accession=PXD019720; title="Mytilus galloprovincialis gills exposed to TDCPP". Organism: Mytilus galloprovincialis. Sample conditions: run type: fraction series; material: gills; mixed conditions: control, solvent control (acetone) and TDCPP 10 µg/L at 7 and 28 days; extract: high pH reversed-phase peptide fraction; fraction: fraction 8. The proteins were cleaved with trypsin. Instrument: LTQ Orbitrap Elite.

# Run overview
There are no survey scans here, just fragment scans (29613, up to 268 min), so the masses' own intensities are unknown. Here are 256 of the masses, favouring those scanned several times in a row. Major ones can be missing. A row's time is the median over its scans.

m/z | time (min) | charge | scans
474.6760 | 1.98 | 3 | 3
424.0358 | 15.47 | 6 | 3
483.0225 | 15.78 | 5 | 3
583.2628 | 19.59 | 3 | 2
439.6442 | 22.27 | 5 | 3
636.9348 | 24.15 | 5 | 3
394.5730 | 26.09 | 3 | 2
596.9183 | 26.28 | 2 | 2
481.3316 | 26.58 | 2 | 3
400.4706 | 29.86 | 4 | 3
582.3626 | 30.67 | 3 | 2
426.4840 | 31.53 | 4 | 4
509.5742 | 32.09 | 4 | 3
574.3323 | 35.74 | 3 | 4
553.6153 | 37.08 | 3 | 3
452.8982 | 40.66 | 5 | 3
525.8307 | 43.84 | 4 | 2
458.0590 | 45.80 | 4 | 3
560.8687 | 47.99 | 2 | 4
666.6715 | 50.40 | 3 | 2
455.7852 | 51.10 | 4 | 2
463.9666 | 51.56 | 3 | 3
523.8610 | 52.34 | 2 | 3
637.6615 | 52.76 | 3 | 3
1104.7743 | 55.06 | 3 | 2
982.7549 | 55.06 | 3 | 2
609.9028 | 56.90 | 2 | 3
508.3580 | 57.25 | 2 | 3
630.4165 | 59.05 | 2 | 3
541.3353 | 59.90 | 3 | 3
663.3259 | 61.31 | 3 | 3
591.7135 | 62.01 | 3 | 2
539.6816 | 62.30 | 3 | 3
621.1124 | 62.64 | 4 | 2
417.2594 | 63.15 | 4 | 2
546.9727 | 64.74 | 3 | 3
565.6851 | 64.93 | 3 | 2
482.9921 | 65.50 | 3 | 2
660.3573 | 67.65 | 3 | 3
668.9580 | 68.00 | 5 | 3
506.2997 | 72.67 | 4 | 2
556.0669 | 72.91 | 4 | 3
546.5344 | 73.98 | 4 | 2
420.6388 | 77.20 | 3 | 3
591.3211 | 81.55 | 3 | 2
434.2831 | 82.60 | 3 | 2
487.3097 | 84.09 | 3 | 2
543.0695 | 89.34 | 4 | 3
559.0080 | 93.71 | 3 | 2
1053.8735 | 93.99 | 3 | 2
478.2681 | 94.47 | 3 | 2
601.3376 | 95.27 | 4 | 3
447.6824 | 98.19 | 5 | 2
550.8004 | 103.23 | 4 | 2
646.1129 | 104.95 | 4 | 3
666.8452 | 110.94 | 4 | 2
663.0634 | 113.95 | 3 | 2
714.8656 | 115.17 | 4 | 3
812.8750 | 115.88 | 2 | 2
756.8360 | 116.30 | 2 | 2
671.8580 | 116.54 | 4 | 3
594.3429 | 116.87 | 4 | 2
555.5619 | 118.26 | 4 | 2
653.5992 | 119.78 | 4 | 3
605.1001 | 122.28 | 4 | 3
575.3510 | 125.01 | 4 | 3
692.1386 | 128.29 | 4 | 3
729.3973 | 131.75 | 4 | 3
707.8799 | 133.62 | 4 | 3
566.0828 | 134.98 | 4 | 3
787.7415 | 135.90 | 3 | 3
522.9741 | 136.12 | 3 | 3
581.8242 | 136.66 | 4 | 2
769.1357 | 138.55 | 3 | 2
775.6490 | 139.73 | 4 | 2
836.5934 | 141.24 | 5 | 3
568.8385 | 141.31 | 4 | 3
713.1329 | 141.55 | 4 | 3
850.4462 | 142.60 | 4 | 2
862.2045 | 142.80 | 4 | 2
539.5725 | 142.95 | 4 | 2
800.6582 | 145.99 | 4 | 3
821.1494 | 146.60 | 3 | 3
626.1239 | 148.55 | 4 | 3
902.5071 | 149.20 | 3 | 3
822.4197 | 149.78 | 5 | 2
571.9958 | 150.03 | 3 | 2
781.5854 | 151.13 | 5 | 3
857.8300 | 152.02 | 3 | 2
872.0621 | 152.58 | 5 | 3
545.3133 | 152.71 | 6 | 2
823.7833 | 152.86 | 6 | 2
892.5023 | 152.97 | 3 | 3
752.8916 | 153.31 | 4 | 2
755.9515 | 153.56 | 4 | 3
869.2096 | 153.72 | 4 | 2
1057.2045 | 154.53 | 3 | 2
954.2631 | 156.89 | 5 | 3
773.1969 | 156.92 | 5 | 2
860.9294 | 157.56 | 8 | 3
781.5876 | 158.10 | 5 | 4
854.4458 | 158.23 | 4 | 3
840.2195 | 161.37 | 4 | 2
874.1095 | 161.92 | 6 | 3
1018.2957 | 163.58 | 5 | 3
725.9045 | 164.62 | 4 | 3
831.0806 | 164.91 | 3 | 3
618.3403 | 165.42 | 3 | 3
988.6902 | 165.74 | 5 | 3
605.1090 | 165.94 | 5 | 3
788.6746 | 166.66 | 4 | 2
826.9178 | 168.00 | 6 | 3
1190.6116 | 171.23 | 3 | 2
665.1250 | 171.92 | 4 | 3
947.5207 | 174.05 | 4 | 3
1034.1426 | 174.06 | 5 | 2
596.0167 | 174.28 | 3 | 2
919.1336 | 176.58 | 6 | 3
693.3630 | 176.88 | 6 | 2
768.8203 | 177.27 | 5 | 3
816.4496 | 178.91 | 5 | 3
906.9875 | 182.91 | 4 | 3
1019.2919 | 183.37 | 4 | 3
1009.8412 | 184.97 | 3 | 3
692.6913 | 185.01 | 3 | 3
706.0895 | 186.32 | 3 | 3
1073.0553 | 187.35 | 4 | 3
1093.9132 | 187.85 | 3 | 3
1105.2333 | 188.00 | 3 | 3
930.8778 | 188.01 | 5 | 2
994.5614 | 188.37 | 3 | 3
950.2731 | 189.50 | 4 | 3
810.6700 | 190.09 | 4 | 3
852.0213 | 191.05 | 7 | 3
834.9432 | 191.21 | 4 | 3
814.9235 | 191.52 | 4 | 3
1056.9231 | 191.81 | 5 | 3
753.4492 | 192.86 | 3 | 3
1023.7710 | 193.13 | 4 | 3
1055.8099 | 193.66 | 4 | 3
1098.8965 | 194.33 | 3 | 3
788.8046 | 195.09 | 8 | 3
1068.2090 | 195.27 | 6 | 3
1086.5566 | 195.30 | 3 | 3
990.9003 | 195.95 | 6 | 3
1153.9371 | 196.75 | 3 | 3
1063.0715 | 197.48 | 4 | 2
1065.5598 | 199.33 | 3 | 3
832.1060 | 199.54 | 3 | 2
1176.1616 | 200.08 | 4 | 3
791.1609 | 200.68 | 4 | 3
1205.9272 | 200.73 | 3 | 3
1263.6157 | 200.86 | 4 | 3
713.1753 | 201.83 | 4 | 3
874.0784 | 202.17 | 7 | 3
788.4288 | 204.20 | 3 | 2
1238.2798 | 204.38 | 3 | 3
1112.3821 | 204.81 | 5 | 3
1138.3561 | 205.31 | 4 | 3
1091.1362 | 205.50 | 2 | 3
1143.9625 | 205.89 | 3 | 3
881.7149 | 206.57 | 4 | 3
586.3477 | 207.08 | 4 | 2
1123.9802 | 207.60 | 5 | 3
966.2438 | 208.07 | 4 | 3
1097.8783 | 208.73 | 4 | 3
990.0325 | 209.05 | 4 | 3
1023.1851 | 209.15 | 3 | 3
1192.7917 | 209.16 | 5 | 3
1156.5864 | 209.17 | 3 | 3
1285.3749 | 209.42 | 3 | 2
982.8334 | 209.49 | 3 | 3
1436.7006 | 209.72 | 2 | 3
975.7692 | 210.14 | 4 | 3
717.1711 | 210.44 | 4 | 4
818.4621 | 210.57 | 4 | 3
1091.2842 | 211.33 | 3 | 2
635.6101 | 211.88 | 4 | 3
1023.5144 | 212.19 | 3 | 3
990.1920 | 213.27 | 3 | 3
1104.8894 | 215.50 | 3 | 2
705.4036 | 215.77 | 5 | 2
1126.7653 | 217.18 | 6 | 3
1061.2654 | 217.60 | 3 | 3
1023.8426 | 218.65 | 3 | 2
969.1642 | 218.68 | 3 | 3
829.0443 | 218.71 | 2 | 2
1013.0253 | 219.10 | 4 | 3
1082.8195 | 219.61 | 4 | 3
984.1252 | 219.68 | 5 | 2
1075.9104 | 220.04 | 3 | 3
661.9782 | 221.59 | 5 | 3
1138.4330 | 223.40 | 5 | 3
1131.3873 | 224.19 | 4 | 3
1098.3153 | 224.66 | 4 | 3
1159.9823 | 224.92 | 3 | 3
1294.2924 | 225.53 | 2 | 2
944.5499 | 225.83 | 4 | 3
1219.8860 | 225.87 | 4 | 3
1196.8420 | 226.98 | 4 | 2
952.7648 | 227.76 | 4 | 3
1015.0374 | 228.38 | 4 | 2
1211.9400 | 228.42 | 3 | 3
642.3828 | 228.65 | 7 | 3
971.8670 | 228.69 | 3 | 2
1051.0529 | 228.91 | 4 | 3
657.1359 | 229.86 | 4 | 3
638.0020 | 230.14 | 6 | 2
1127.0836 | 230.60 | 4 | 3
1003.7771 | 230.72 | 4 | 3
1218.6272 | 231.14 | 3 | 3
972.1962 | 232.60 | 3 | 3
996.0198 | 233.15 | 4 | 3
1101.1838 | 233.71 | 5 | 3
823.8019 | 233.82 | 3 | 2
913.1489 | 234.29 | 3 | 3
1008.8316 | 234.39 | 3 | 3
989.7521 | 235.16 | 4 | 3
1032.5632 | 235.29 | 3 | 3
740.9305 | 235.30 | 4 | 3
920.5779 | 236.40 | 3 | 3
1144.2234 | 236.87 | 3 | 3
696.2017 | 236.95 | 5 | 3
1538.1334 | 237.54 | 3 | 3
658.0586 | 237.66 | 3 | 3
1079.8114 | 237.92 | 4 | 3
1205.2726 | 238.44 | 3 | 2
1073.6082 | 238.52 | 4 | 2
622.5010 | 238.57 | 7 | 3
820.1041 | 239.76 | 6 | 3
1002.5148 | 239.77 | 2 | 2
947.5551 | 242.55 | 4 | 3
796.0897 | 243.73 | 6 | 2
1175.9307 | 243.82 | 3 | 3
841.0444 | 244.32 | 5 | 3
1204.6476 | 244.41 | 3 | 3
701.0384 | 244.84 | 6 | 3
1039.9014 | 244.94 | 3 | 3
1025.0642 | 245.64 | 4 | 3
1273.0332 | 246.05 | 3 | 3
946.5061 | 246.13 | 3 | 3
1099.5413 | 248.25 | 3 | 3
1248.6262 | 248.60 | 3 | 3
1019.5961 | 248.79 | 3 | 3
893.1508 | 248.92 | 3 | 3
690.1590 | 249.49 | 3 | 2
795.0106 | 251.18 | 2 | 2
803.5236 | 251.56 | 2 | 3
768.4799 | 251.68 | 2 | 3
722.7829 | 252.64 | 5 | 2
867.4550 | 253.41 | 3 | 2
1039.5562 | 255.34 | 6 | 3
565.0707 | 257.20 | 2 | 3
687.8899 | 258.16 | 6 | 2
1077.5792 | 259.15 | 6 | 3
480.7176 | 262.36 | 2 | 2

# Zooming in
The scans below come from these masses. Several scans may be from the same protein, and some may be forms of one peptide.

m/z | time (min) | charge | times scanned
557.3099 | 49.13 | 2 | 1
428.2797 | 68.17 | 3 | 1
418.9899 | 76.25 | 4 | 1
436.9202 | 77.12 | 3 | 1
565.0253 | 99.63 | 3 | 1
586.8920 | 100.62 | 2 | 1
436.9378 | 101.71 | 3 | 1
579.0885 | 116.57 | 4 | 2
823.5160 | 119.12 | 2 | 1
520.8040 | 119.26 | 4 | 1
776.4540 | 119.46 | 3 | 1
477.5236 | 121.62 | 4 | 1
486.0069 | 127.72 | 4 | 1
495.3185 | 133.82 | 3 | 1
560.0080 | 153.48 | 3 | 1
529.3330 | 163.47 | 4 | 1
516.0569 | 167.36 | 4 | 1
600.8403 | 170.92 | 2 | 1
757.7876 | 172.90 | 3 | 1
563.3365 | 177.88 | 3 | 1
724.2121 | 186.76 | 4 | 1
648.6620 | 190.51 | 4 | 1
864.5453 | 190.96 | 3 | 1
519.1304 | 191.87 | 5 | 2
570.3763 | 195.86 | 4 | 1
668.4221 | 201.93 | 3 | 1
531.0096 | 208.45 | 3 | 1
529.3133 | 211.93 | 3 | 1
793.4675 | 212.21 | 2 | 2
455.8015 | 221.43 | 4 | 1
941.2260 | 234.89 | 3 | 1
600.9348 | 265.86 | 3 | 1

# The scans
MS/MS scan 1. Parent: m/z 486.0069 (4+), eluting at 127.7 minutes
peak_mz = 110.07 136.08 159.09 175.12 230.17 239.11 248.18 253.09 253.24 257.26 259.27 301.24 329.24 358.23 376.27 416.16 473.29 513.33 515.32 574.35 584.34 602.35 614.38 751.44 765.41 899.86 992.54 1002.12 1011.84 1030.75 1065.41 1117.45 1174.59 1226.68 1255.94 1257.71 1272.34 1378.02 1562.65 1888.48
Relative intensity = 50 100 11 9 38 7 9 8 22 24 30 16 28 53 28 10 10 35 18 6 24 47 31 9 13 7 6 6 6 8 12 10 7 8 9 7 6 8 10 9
Matched peaks:
* 110.07 = immonium H
* 136.08 = immonium Y
* 159.09 = immonium W
* 230.17 = intact tag
* 239.11 = internal-HT
* 253.09 = internal-DH
* 301.24 = a1
* 329.24 = b1
* 376.27 = y1
* 416.16 = internal-YDH
* 513.33 = y2
* 515.32 = b2
* 574.35 = a3
* 584.34 = b3-H2O
* 602.35 = b3
* 614.38 = y3
* 751.44 = y4
* 765.41 = b4
Best match: (+229.16)-VWSYFYDHTHK(+229.16)
Conf.: near certain

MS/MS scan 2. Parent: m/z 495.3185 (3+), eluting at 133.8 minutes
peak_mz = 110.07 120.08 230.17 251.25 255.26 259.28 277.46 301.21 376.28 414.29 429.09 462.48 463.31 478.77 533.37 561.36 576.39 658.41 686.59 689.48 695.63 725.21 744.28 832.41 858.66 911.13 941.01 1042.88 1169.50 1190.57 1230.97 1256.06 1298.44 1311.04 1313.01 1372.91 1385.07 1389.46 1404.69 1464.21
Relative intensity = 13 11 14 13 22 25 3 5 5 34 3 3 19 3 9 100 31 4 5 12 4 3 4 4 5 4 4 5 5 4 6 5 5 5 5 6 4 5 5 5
Matched peaks:
* 110.07 = immonium H
* 120.08 = immonium F
* 230.17 = intact tag
* 301.21 = b1
* 376.28 = y1
* 414.29 = b2
* 463.31 = y2
* 533.37 = a3
* 561.36 = b3
* 576.39 = y3
* 658.41 = b4
* 689.48 = y4
Best match: (+229.16)-ALFPHILSK(+229.16)
Conf.: near certain

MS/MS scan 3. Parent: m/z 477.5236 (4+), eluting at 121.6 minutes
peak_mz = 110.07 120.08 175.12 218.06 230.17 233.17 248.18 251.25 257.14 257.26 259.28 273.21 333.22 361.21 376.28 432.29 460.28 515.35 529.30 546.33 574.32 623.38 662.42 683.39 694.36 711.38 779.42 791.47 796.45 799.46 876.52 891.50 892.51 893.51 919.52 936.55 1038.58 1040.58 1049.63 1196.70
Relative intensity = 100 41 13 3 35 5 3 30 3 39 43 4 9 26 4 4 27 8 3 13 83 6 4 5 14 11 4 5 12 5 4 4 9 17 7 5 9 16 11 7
Matched peaks:
* 110.07 = immonium H
* 120.08 = immonium F
* 175.12 = y1
* 230.17 = intact tag
* 333.22 = a1
* 361.21 = b1
* 432.29 = a2
* 460.28 = b2
* 515.35 = y2-NH3
* 546.33 = a3
* 574.32 = b3
* 662.42 = y3-NH3
* 683.39 = a4
* 694.36 = b4-NH3
* 711.38 = b4
* 791.47 = y4-NH3
* 919.52 = y5-NH3
* 936.55 = y5
* 1049.63 = y6
* 1196.70 = y7
Best match: (+229.16)-MVNHFIQEFK(+229.16)R
Conf.: near certain

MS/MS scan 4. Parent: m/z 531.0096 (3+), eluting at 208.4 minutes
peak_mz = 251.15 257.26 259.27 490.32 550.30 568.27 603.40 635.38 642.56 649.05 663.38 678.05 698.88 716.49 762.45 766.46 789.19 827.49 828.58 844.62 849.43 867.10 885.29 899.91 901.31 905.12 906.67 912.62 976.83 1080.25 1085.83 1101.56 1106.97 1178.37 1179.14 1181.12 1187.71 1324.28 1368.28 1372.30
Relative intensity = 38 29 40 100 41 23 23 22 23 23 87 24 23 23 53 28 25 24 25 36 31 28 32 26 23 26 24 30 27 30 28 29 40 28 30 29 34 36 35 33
Matched peaks:
* 251.15 = b2
* 490.32 = y2
* 550.30 = b5
* 603.40 = y3
* 635.38 = a6
* 663.38 = b6
* 716.49 = y4
* 762.45 = b7
Best match: HLLDALVLLINK(+229.16)
Conf.: near certain

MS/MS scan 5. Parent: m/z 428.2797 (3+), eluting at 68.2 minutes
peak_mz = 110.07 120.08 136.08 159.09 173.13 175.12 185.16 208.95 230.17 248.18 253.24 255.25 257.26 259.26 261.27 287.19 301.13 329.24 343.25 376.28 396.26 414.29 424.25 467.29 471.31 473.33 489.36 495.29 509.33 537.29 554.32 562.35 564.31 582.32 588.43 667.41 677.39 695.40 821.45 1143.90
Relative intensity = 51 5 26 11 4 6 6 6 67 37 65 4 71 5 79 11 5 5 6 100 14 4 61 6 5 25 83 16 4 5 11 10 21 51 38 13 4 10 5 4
Matched peaks:
* 110.07 = immonium H
* 230.17 = intact tag
* 287.19 = b1
* 376.28 = y1
* 396.26 = a2
* 424.25 = b2
* 467.29 = a3
* 489.36 = y2
* 495.29 = b3
* 554.32 = a4
* 564.31 = b4-H2O
* 582.32 = b4
* 588.43 = y3
* 667.41 = a5
* 677.39 = b5-H2O
* 695.40 = b5
Best match: (+229.16)-GHASLVIK(+229.16)
Conf.: near certain

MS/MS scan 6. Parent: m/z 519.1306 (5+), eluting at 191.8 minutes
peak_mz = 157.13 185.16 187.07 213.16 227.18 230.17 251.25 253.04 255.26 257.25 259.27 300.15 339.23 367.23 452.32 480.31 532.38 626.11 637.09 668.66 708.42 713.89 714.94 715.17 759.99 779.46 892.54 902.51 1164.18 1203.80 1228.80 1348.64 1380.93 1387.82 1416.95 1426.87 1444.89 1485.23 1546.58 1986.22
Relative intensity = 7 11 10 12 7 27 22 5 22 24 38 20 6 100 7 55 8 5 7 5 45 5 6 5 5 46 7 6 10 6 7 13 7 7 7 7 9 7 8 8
Matched peaks:
* 185.16 = internal-LV-CO
* 187.07 = internal-DA
* 213.16 = internal-LV
* 227.18 = internal-LL
* 230.17 = intact tag
* 300.15 = internal-LDA
* 339.23 = a1
* 367.23 = b1
* 452.32 = a2
* 480.31 = b2
* 532.38 = y2
* 708.42 = b4
* 779.46 = b5
* 892.54 = b6
Best match: (+229.16)-HLLDALVLLINK(+229.16)EEK(+229.16)R
Conf.: very likely

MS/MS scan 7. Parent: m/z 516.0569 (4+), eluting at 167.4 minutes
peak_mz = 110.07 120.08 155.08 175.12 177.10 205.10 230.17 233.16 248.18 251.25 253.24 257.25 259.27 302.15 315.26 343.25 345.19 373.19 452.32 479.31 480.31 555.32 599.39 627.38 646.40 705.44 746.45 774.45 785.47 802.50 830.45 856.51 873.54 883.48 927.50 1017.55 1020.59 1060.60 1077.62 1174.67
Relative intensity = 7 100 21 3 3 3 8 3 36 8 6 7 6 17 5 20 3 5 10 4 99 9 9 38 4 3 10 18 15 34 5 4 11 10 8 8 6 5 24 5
Matched peaks: none
Best match: unknown

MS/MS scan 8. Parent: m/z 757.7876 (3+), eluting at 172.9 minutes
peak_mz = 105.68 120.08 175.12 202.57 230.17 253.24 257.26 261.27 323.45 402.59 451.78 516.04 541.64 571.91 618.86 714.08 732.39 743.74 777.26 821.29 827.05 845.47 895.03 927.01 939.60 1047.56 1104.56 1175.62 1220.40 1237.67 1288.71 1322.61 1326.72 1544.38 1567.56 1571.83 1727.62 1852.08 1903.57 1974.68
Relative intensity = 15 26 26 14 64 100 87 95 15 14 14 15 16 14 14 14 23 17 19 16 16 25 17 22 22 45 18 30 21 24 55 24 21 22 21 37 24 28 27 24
Matched peaks:
* 175.12 = y1
* 230.17 = intact tag
* 732.39 = y6
* 845.47 = y7
* 1047.56 = y9
* 1175.62 = y10
* 1288.71 = y11
* 1571.83 = y13
Best match: (+229.16)-K(+229.16)LPWLQTTLSEEVLR
Conf.: near certain

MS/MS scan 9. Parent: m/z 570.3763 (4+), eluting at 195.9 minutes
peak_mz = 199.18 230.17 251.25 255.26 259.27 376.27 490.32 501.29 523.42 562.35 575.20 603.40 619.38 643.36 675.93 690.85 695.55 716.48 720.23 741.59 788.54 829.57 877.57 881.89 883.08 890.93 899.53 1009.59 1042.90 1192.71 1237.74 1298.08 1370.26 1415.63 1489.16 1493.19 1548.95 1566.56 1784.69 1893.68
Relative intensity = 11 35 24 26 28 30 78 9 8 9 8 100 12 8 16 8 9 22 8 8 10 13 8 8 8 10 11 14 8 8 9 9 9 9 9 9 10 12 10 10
Relative to scan 4, this peptide measures about 687.47 Da heavier. Shared peaks include scan 4's y2, y3 and y4.
Matched peaks:
* 230.17 = intact tag
* 376.27 = y1
* 490.32 = y2
* 603.40 = y3
* 619.38 = b7++
* 675.93 = b8++
* 716.48 = y4
* 829.57 = y5
Best match: (+229.16)-TK(+229.16)HLLDALVLLINK(+229.16)
Conf.: near certain

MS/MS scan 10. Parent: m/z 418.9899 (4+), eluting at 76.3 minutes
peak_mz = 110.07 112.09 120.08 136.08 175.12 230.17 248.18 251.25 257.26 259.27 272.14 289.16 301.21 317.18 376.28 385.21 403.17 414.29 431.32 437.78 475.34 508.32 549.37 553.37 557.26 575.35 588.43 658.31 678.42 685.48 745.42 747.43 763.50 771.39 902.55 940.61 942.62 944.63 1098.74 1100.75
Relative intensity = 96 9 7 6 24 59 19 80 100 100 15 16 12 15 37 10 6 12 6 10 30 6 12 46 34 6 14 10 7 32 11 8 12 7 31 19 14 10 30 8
Matched peaks:
* 110.07 = immonium H
* 112.09 = immonium R-NH3
* 175.12 = y1
* 230.17 = intact tag
* 272.14 = y2-NH3
* 289.16 = y2
* 403.17 = y3-NH3
* 508.32 = b4++
* 557.26 = y4
* 658.31 = y5
* 771.39 = y6
* 902.55 = b3
Best match: (+229.16)-K(+229.16)WELTHMNR
Conf.: near certain

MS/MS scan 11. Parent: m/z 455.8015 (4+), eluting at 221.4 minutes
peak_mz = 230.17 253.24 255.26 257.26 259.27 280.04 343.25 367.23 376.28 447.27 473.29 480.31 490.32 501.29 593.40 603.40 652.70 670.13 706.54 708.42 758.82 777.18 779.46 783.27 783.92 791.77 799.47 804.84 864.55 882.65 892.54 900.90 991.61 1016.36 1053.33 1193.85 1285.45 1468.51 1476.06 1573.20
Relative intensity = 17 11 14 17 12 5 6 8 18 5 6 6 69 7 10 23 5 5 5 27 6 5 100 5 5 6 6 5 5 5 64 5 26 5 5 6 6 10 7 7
Relative to scan 4, this peptide measures about 229.17 Da heavier. Shared peaks include that scan's y2 and y3. Moved by the same mass: scan 4's b2 to 480.31, b5 to 779.46, b6 to 892.54, b7 to 991.61.
Matched peaks:
* 230.17 = intact tag
* 367.23 = b1
* 376.28 = y1
* 473.29 = y2-NH3
* 480.31 = b2
* 490.32 = y2
* 593.40 = b3
* 603.40 = y3
* 708.42 = b4
* 779.46 = b5
* 864.55 = a6
* 892.54 = b6
* 991.61 = b7
Best match: (+229.16)-HLLDALVLLINK(+229.16)
Conf.: near certain

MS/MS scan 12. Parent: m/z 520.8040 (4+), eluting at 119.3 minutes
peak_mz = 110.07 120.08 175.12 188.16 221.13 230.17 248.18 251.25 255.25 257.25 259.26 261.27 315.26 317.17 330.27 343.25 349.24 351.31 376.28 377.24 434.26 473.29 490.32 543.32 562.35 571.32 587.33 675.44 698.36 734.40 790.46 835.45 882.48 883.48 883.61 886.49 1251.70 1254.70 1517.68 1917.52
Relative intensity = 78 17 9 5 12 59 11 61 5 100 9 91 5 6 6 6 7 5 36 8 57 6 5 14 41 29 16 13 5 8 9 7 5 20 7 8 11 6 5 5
Matched peaks:
* 110.07 = immonium H
* 120.08 = immonium F
* 230.17 = intact tag
* 349.24 = a1
* 376.28 = y1
* 377.24 = b1
* 434.26 = b2
* 543.32 = a3
* 562.35 = y2
* 571.32 = b3
* 587.33 = internal-NK(+229.16)D
* 675.44 = y3
* 734.40 = internal-FNK(+229.16)D
* 790.46 = y4
Best match: (+229.16)-FGHTFNK(+229.16)DIWK(+229.16)
Conf.: near certain

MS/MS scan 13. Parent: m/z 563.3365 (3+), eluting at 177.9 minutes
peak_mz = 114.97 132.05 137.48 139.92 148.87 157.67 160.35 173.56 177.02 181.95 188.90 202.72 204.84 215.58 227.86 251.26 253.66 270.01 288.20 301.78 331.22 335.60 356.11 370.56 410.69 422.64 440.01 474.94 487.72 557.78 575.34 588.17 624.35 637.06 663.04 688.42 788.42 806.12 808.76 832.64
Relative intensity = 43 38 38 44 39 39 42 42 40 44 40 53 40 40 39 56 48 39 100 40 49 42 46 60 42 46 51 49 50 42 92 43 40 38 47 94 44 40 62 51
Matched peaks:
* 288.20 = y2
* 331.22 = b1
* 575.34 = b3
* 688.42 = b4
* 788.42 = y7
Best match: (+229.16)-TPFLLVGTQVDLR
Conf.: very likely

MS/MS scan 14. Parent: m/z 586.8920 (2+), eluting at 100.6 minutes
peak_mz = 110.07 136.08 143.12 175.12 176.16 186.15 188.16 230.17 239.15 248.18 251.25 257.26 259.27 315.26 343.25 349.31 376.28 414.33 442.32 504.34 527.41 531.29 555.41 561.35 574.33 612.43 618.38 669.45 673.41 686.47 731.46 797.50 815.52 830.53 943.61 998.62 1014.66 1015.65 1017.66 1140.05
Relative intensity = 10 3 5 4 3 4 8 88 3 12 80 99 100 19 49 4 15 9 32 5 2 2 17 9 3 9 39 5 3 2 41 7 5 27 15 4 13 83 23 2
Matched peaks:
* 230.17 = intact tag
* 315.26 = a1
* 343.25 = b1
* 376.28 = y1
* 414.33 = a2
* 442.32 = b2
* 504.34 = y2
* 527.41 = a3
* 555.41 = b3
* 561.35 = y3
* 612.43 = b4
* 618.38 = y4
* 669.45 = b5
* 731.46 = y5
* 797.50 = b6
* 830.53 = y6
Best match: (+229.16)-LVLGGQK(+229.16)
Conf.: near certain

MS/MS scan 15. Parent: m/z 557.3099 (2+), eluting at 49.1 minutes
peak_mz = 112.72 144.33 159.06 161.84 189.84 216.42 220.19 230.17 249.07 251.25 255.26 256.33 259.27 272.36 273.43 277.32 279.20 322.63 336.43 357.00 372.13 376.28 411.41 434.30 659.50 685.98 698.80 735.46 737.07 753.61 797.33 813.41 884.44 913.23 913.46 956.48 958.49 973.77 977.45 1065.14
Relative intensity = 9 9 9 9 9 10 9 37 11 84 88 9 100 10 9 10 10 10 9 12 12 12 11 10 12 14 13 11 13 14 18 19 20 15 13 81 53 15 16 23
Matched peaks: none
Best match: unidentified

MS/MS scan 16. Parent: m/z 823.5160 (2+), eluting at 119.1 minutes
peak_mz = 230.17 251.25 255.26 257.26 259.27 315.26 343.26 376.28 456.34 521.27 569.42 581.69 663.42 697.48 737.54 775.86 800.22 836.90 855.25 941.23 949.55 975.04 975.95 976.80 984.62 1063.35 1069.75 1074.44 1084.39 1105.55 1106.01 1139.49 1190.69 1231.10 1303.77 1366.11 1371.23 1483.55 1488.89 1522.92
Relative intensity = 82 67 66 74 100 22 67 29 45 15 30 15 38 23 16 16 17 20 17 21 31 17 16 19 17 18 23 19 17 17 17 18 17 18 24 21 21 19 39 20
Matched peaks:
* 230.17 = intact tag
* 315.26 = a1
* 343.26 = b1
* 376.28 = y1
* 456.34 = b2
* 569.42 = b3
* 663.42 = y4
* 697.48 = b4
* 949.55 = y7
* 1190.69 = y9
* 1303.77 = y10
Best match: (+229.16)-ILLQQSASTVK(+229.16)
Conf.: near certain

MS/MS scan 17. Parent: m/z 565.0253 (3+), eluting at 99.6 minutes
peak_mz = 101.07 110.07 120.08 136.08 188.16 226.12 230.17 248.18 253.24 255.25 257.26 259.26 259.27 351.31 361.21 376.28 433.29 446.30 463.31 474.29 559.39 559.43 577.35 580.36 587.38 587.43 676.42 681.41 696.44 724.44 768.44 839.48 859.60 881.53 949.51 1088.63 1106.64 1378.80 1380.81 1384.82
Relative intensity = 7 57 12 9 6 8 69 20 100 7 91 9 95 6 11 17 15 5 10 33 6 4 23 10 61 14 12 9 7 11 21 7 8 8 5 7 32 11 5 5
Matched peaks:
* 101.07 = immonium Q
* 120.08 = immonium F
* 230.17 = intact tag
* 376.28 = y1
* 433.29 = y2
* 463.31 = b4++
* 559.43 = a1
* 580.36 = y3
* 587.43 = b1
* 681.41 = y4
* 768.44 = y5
* 881.53 = y6
* 1088.63 = y8-H2O
* 1106.64 = y8
Best match: (+229.16)-K(+229.16)PQLSTFGK(+229.16)
Conf.: near certain

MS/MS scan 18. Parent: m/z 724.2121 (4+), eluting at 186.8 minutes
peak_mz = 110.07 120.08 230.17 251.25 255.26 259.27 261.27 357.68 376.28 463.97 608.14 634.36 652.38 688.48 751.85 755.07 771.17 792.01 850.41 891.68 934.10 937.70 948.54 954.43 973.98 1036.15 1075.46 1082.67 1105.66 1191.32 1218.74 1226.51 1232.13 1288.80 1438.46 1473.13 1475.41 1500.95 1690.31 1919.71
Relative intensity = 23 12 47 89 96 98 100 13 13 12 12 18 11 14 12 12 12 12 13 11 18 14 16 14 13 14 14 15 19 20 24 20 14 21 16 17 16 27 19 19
Relative to scan 9, the neutral mass is about 615.34 Da heavier. Recurring here: that scan's y1. Shifted by that mass: that scan's y2 to 1105.66 (y5 here), y3 to 1218.74 (y6 here).
Matched peaks:
* 110.07 = immonium H
* 230.17 = intact tag
* 376.28 = y1
* 634.36 = y3
* 688.48 = b2
* 1105.66 = y5
* 1218.74 = y6
Best match: (+229.16)-TK(+229.16)HLLDALVLLINK(+229.16)EEK(+229.16)
Conf.: very likely

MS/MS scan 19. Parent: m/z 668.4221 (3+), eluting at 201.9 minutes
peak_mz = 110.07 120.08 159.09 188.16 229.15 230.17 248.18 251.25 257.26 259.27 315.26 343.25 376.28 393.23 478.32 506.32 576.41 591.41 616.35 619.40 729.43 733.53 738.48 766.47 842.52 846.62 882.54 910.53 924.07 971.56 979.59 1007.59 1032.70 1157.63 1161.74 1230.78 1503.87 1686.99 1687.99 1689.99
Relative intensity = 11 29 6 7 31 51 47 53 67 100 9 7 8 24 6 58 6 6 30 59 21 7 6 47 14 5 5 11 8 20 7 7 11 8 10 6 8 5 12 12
Matched peaks:
* 159.09 = immonium W
* 230.17 = intact tag
* 315.26 = a1
* 343.25 = b1
* 376.28 = y1
* 616.35 = b4
* 729.43 = b5
* 733.53 = y2
* 842.52 = b6
* 846.62 = y3
* 971.56 = b7
* 1032.70 = y4
* 1157.63 = b8
* 1161.74 = y5
Best match: (+229.16)-LASDLLEWIK(+229.16)K(+229.16)
Conf.: near certain

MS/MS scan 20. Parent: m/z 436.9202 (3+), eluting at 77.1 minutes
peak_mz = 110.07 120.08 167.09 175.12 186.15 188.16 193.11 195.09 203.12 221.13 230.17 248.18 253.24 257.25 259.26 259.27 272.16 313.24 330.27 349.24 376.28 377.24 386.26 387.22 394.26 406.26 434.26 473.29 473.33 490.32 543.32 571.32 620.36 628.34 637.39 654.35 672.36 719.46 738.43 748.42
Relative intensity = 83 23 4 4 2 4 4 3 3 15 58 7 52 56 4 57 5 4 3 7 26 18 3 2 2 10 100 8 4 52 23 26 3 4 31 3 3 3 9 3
Relative to scan 12, this peptide measures about 771.45 Da lighter. The peaks in common include scan 12's b1, b2, b3 and y1.
Matched peaks:
* 110.07 = immonium H
* 120.08 = immonium F
* 167.09 = internal-GH-CO
* 195.09 = internal-GH
* 230.17 = intact tag
* 349.24 = a1
* 376.28 = y1
* 377.24 = b1
* 406.26 = a2
* 434.26 = b2
* 473.29 = y2-NH3
* 490.32 = y2
* 543.32 = a3
* 571.32 = b3
* 620.36 = y3-NH3
* 637.39 = y3
* 654.35 = b4-H2O
* 672.36 = b4
* 738.43 = y4
Best match: (+229.16)-FGHTFNK(+229.16)
Conf.: near certain

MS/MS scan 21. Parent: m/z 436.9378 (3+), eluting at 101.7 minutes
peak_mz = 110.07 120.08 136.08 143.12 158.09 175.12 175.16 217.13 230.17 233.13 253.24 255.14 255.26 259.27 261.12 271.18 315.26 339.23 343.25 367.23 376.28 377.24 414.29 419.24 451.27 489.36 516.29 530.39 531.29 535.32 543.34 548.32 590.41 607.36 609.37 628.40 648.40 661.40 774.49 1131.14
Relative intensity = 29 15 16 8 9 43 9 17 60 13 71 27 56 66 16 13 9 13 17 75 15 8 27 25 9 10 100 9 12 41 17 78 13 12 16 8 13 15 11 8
Matched peaks:
* 110.07 = immonium H
* 136.08 = immonium Y
* 158.09 = y1-NH3
* 175.12 = y1
* 230.17 = intact tag
* 271.18 = y2-NH3
* 339.23 = a1
* 367.23 = b1
* 451.27 = y3
* 531.29 = y4-NH3
* 535.32 = b3
* 548.32 = y4
* 648.40 = b4
* 661.40 = y5
* 774.49 = y6
Best match: (+229.16)-HPAILPYLR
Conf.: near certain

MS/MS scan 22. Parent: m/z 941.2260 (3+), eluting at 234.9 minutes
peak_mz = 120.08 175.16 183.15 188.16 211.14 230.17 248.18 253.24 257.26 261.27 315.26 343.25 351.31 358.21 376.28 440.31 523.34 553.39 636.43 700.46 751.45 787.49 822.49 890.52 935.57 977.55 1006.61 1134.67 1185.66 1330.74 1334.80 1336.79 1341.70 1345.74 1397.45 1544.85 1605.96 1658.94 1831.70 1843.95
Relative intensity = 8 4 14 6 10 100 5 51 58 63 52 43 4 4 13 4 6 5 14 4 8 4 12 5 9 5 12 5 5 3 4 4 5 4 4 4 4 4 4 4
Matched peaks:
* 120.08 = immonium F
* 230.17 = intact tag
* 315.26 = a1
* 343.25 = b1
* 358.21 = internal-PIF
* 376.28 = y1
* 440.31 = b2
* 523.34 = y2
* 553.39 = b3
* 636.43 = y3
* 700.46 = b4
* 751.45 = y4
* 787.49 = b5
* 822.49 = y5
* 935.57 = y6
* 1006.61 = y7
* 1134.67 = y8
* 1330.74 = b10
Best match: (+229.16)-IPIFSVDLTDK(+229.16)QALADLFK(+229.16)
Conf.: near certain

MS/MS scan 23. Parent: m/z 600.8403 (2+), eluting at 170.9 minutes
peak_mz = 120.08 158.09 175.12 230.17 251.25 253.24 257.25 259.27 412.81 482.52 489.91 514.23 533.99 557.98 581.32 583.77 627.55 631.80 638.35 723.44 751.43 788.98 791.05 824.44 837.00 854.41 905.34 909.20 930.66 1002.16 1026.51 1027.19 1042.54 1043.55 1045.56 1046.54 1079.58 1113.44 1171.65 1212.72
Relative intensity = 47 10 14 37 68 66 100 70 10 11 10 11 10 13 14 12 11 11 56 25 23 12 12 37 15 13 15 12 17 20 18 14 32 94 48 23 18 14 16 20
Matched peaks:
* 120.08 = immonium F
* 158.09 = y1-NH3
* 175.12 = y1
* 230.17 = intact tag
* 581.32 = b3
* 638.35 = b4
* 723.44 = a5
* 751.43 = b5
* 824.44 = y8
Best match: (+229.16)-FGFGIFAGR
Conf.: near certain

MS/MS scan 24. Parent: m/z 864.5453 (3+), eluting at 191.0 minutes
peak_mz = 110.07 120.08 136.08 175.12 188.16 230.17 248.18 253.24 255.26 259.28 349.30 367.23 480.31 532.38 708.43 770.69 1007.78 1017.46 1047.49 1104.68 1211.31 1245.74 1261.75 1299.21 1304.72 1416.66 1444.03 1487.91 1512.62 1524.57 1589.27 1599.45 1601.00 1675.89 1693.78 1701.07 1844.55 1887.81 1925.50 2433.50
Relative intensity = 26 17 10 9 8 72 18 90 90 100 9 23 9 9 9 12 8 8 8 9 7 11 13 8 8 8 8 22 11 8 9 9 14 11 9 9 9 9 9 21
The same neutral mass as scan 6, at another charge. Recurring here: that scan's b1, b2, b4 and y2.
Matched peaks:
* 110.07 = immonium H
* 175.12 = y1
* 230.17 = intact tag
* 367.23 = b1
* 480.31 = b2
* 532.38 = y2
* 708.43 = b4
* 1104.68 = b8
* 1261.75 = y6
* 1487.91 = y8
* 1601.00 = y9
Best match: (+229.16)-HLLDALVLLINK(+229.16)EEK(+229.16)R
Conf.: near certain

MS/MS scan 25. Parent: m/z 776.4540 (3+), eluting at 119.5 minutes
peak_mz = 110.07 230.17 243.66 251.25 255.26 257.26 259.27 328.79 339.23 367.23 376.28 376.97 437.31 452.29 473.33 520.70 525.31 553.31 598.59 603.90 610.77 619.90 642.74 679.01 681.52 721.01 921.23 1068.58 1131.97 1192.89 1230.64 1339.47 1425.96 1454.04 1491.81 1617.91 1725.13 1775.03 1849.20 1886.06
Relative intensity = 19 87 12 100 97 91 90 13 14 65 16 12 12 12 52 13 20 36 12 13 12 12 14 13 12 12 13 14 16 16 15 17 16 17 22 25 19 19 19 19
Matched peaks:
* 110.07 = immonium H
* 230.17 = intact tag
* 339.23 = a1
* 367.23 = b1
* 376.28 = y1
* 473.33 = y2
* 525.31 = a2
* 553.31 = b2
* 1775.03 = y12
Best match: (+229.16)-HWPFTVVNDATK(+229.16)PK(+229.16)
Conf.: very likely

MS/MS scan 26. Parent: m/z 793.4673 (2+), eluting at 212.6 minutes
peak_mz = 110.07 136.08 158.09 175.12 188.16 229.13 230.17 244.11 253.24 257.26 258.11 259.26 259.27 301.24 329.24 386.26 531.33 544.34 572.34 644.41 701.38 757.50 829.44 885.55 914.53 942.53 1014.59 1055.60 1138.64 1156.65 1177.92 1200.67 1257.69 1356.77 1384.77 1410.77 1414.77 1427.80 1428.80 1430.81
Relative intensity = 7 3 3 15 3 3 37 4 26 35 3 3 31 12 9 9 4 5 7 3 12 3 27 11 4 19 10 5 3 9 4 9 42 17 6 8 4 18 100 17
Matched peaks:
* 158.09 = y1-NH3
* 175.12 = y1
* 229.13 = y2-NH3
* 230.17 = intact tag
* 301.24 = a1
* 329.24 = b1
* 386.26 = b2
* 531.33 = y5
* 544.34 = a3
* 572.34 = b3
* 644.41 = y6
* 701.38 = b4
* 757.50 = y7
* 829.44 = b5
* 885.55 = y8
* 914.53 = a6
* 942.53 = b6
* 1014.59 = y9
* 1055.60 = b7
* 1138.64 = b8-H2O
* 1156.65 = b8
* 1200.67 = y10
* 1257.69 = y11
Best match: (+229.16)-VGWEQLLTAIAR
Conf.: near certain

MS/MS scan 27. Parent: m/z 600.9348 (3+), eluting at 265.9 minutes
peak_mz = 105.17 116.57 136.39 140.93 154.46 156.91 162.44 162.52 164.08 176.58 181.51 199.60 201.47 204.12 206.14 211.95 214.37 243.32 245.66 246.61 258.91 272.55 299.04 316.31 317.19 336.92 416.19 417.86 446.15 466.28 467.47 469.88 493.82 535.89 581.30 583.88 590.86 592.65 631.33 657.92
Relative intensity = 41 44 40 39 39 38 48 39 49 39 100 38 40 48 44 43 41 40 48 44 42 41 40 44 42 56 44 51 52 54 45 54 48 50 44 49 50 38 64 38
Matched peaks: none
Best match: none found

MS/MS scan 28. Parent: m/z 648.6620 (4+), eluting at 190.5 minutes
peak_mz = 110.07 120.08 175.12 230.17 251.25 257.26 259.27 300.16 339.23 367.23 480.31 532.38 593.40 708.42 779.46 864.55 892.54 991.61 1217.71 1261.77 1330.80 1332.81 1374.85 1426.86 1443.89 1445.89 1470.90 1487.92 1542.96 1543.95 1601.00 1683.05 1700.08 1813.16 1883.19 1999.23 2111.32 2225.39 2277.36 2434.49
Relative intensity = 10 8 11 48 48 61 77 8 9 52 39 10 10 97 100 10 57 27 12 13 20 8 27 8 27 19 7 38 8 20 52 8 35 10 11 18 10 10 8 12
Same neutral mass as scan 6, in a different charge state. The peaks in common include scan 6's b1, b2, b4, b5, b6 and y2.
Matched peaks:
* 110.07 = immonium H
* 175.12 = y1
* 230.17 = intact tag
* 300.16 = internal-LDA
* 339.23 = a1
* 367.23 = b1
* 480.31 = b2
* 532.38 = y2
* 593.40 = b3
* 708.42 = b4
* 779.46 = b5
* 864.55 = precursor+++
* 892.54 = b6
* 991.61 = b7
* 1261.77 = y6
* 1374.85 = y7
* 1470.90 = y8-NH3
* 1487.92 = y8
* 1601.00 = y9
* 1683.05 = y10-NH3
* 1700.08 = y10
* 1813.16 = y11
* 1999.23 = y13
* 2225.39 = y15
Best match: (+229.16)-HLLDALVLLINK(+229.16)EEK(+229.16)R
Conf.: near certain

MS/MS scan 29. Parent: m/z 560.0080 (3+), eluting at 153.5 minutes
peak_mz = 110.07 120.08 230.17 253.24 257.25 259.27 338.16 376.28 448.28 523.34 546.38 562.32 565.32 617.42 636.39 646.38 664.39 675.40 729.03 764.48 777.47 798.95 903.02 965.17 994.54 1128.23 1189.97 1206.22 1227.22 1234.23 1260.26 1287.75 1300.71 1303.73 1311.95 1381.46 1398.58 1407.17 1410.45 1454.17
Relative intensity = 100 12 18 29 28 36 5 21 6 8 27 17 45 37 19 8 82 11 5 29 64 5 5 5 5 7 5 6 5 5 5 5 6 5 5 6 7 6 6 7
Matched peaks:
* 110.07 = immonium H
* 120.08 = immonium F
* 230.17 = intact tag
* 376.28 = y1
* 546.38 = y3
* 565.32 = b3
* 617.42 = y4
* 636.39 = a4
* 646.38 = b4-H2O
* 664.39 = b4
* 764.48 = y5
* 777.47 = b5
Best match: (+229.16)-FTSVIHFAGLK(+229.16)
Conf.: near certain

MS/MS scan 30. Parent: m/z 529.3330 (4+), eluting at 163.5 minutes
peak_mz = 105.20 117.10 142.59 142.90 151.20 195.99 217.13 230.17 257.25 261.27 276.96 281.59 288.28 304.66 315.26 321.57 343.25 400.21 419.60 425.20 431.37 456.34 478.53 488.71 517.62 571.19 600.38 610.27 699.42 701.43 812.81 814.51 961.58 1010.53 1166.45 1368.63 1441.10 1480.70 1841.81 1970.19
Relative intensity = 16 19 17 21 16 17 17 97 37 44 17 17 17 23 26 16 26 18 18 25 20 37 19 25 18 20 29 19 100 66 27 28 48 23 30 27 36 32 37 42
Matched peaks:
* 230.17 = intact tag
* 315.26 = a1
* 343.25 = b1
* 456.34 = b2
* 600.38 = y5
* 699.42 = b5
* 701.43 = y6
* 814.51 = y7
* 961.58 = y8
Best match: (+229.16)-ILAGDK(+229.16)PFITAQILR
Conf.: near certain

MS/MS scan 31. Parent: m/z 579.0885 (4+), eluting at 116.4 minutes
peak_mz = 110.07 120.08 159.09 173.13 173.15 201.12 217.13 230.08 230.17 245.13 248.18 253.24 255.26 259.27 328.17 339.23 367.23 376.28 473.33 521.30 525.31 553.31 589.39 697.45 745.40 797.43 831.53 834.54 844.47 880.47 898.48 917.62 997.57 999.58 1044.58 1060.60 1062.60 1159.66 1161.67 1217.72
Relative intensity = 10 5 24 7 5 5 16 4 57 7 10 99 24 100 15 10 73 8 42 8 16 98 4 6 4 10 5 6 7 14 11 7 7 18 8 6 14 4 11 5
Matched peaks:
* 110.07 = immonium H
* 120.08 = immonium F
* 159.09 = immonium W
* 173.13 = internal-TV-CO
* 201.12 = internal-TV
* 217.13 = internal-PF-CO
* 230.08 = internal-ND
* 230.17 = intact tag
* 245.13 = internal-PF
* 339.23 = a1
* 367.23 = b1
* 376.28 = y1
* 473.33 = y2
* 525.31 = a2
* 553.31 = b2
* 797.43 = b4
* 880.47 = b5-H2O
* 898.48 = b5
* 917.62 = y4
* 1217.72 = y7
Best match: (+229.16)-HWPFTVVNDASK(+229.16)PK(+229.16)
Conf.: near certain

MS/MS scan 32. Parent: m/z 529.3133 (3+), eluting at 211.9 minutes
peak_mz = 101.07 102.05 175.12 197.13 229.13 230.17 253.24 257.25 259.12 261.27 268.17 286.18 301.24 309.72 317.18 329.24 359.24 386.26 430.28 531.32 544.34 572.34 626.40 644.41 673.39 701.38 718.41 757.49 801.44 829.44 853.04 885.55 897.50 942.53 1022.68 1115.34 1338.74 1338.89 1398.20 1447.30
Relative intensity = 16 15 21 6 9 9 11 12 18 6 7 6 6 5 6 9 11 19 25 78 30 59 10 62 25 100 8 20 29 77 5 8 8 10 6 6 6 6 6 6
Same neutral mass as scan 26, in a different charge state. Shared peaks include scan 26's b4, b5, b6, y1, y5, y6, y7 and y8.
Matched peaks:
* 101.07 = immonium Q
* 102.05 = immonium E
* 175.12 = y1
* 229.13 = y2-NH3
* 230.17 = intact tag
* 268.17 = internal-LTA-H2O
* 286.18 = internal-LTA
* 301.24 = a1
* 329.24 = b1
* 359.24 = y3
* 386.26 = b2
* 430.28 = y4
* 531.32 = y5
* 544.34 = a3
* 572.34 = b3
* 626.40 = y6-H2O
* 644.41 = y6
* 673.39 = a4
* 701.38 = b4
* 757.49 = y7
* 801.44 = a5
* 829.44 = b5
* 885.55 = y8
* 942.53 = b6
Best match: (+229.16)-VGWEQLLTAIAR
Conf.: near certain

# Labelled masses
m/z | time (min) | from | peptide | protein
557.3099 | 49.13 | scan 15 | no label | -
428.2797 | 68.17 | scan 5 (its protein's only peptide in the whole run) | (+229.16)-GHASLVIK(+229.16) | CXXC motif containing zinc binding protein (A0A8B6GJV2) (rests on one peptide)
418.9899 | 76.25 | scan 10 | (+229.16)-K(+229.16)WELTHMNR | Uncharacterized protein (A0A8B6E9W8)
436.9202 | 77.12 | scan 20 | (+229.16)-FGHTFNK(+229.16) | Protein disulfide-isomerase (A0A8B6BL85)
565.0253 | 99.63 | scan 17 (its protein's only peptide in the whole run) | (+229.16)-K(+229.16)PQLSTFGK(+229.16) | Tight junction protein 1 (A0A8B6EJM4) (rests on one peptide)
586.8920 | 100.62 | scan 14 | (+229.16)-LVLGGQK(+229.16) | Succinate-semialdehyde dehydrogenase (A0A8B6FPV6)
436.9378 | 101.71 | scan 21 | (+229.16)-HPAILPYLR | Terpene utilization protein AtuA (A0A8B6C4B4)
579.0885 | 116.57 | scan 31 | (+229.16)-HWPFTVVNDASK(+229.16)PK(+229.16) | a variant or close relative of Heat shock 70kDa protein 1/8 (A0A8B6E734)
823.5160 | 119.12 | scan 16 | (+229.16)-ILLQQSASTVK(+229.16) | Succinate-semialdehyde dehydrogenase (A0A8B6FPV6)
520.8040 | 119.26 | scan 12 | (+229.16)-FGHTFNK(+229.16)DIWK(+229.16) | Protein disulfide-isomerase (A0A8B6BL85)
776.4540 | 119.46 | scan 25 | (+229.16)-HWPFTVVNDATK(+229.16)PK(+229.16) | Heat shock 70kDa protein 1/8 (A0A8B6E734)
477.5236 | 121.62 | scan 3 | (+229.16)-MVNHFIQEFK(+229.16)R | Heat shock 70kDa protein 1/8 (A0A8B6E734)
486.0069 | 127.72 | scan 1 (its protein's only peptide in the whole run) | (+229.16)-VWSYFYDHTHK(+229.16) | Uncharacterized protein (A0A8B6D1V3) (rests on one peptide)
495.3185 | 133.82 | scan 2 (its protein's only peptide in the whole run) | (+229.16)-ALFPHILSK(+229.16) | Heterogeneous nuclear ribonucleoprotein U-like protein 1 (A0A8B6CXJ9) (rests on one peptide)
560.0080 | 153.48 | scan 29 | (+229.16)-FTSVIHFAGLK(+229.16) | UDP-glucose 4-epimerase (A0A8B6EYS4)
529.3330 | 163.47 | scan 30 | (+229.16)-ILAGDK(+229.16)PFITAQILR | Actinin alpha (A0A8B6H3U1)
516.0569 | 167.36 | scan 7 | no label | -
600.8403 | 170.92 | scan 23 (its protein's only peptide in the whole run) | (+229.16)-FGFGIFAGR | Dual oxidase maturation factor 1 (A0A8B6CAD3) (rests on one peptide)
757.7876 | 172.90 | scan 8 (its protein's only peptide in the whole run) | (+229.16)-K(+229.16)LPWLQTTLSEEVLR | Rho GTPase-activating protein 39 (A0A8B6CCZ4) (rests on one peptide)
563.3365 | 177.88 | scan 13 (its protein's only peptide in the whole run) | (+229.16)-TPFLLVGTQVDLR | Cell division control protein 42 (A0A8B6BFM8) (rests on one peptide)
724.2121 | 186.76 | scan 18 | (+229.16)-TK(+229.16)HLLDALVLLINK(+229.16)EEK(+229.16) | Cofilin (A0A8B6CVU1)
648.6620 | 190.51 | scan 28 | (+229.16)-HLLDALVLLINK(+229.16)EEK(+229.16)R | Cofilin (A0A8B6CVU1)
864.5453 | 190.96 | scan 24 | (+229.16)-HLLDALVLLINK(+229.16)EEK(+229.16)R | Cofilin (A0A8B6CVU1)
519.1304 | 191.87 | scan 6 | (+229.16)-HLLDALVLLINK(+229.16)EEK(+229.16)R | Cofilin (A0A8B6CVU1)
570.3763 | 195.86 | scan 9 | (+229.16)-TK(+229.16)HLLDALVLLINK(+229.16) | Cofilin (A0A8B6CVU1)
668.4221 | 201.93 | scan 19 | (+229.16)-LASDLLEWIK(+229.16)K(+229.16) | Actinin alpha (A0A8B6H3U1)
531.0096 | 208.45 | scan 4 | HLLDALVLLINK(+229.16) | Cofilin (A0A8B6CVU1)
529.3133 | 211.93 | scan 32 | (+229.16)-VGWEQLLTAIAR | Actinin alpha (A0A8B6H3U1)
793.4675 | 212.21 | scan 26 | (+229.16)-VGWEQLLTAIAR | Actinin alpha (A0A8B6H3U1)
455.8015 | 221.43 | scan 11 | (+229.16)-HLLDALVLLINK(+229.16) | Cofilin (A0A8B6CVU1)
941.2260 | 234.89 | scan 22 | (+229.16)-IPIFSVDLTDK(+229.16)QALADLFK(+229.16) | UDP-glucose 4-epimerase (A0A8B6EYS4)
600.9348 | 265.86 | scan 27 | no label | -

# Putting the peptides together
- Scans 3, 25 and 31: 3 peptides of Heat shock 70kDa protein 1/8 (MGAL_10B072421, A0A8B6E734) or of its close relatives.
- Scans 4, 6, 9, 11, 18, 24 and 28: 4 peptides of Cofilin (MGAL_10B014486, A0A8B6CVU1). These scans cover residues 26-43 of its 146 residues.
- Scans 12 and 20: 2 peptides of Protein disulfide-isomerase (MGAL_10B042352, A0A8B6BL85). These scans cover residues 310-320 of its 617 residues.
- Scans 14 and 16: 2 peptides of Succinate-semialdehyde dehydrogenase (MGAL_10B030456, A0A8B6FPV6). These scans cover residues 275-285 and 390-396 of its 517 residues.
- Scans 19, 26, 30 and 32: 3 peptides of Actinin alpha (MGAL_10B074205, A0A8B6H3U1). These scans cover residues 92-102, 524-535 and 644-658 of its 701 residues.
- Scans 22 and 29: 2 peptides of UDP-glucose 4-epimerase (MGAL_10B002216, A0A8B6EYS4). These scans cover residues 83-101 and 105-115 of its 374 residues.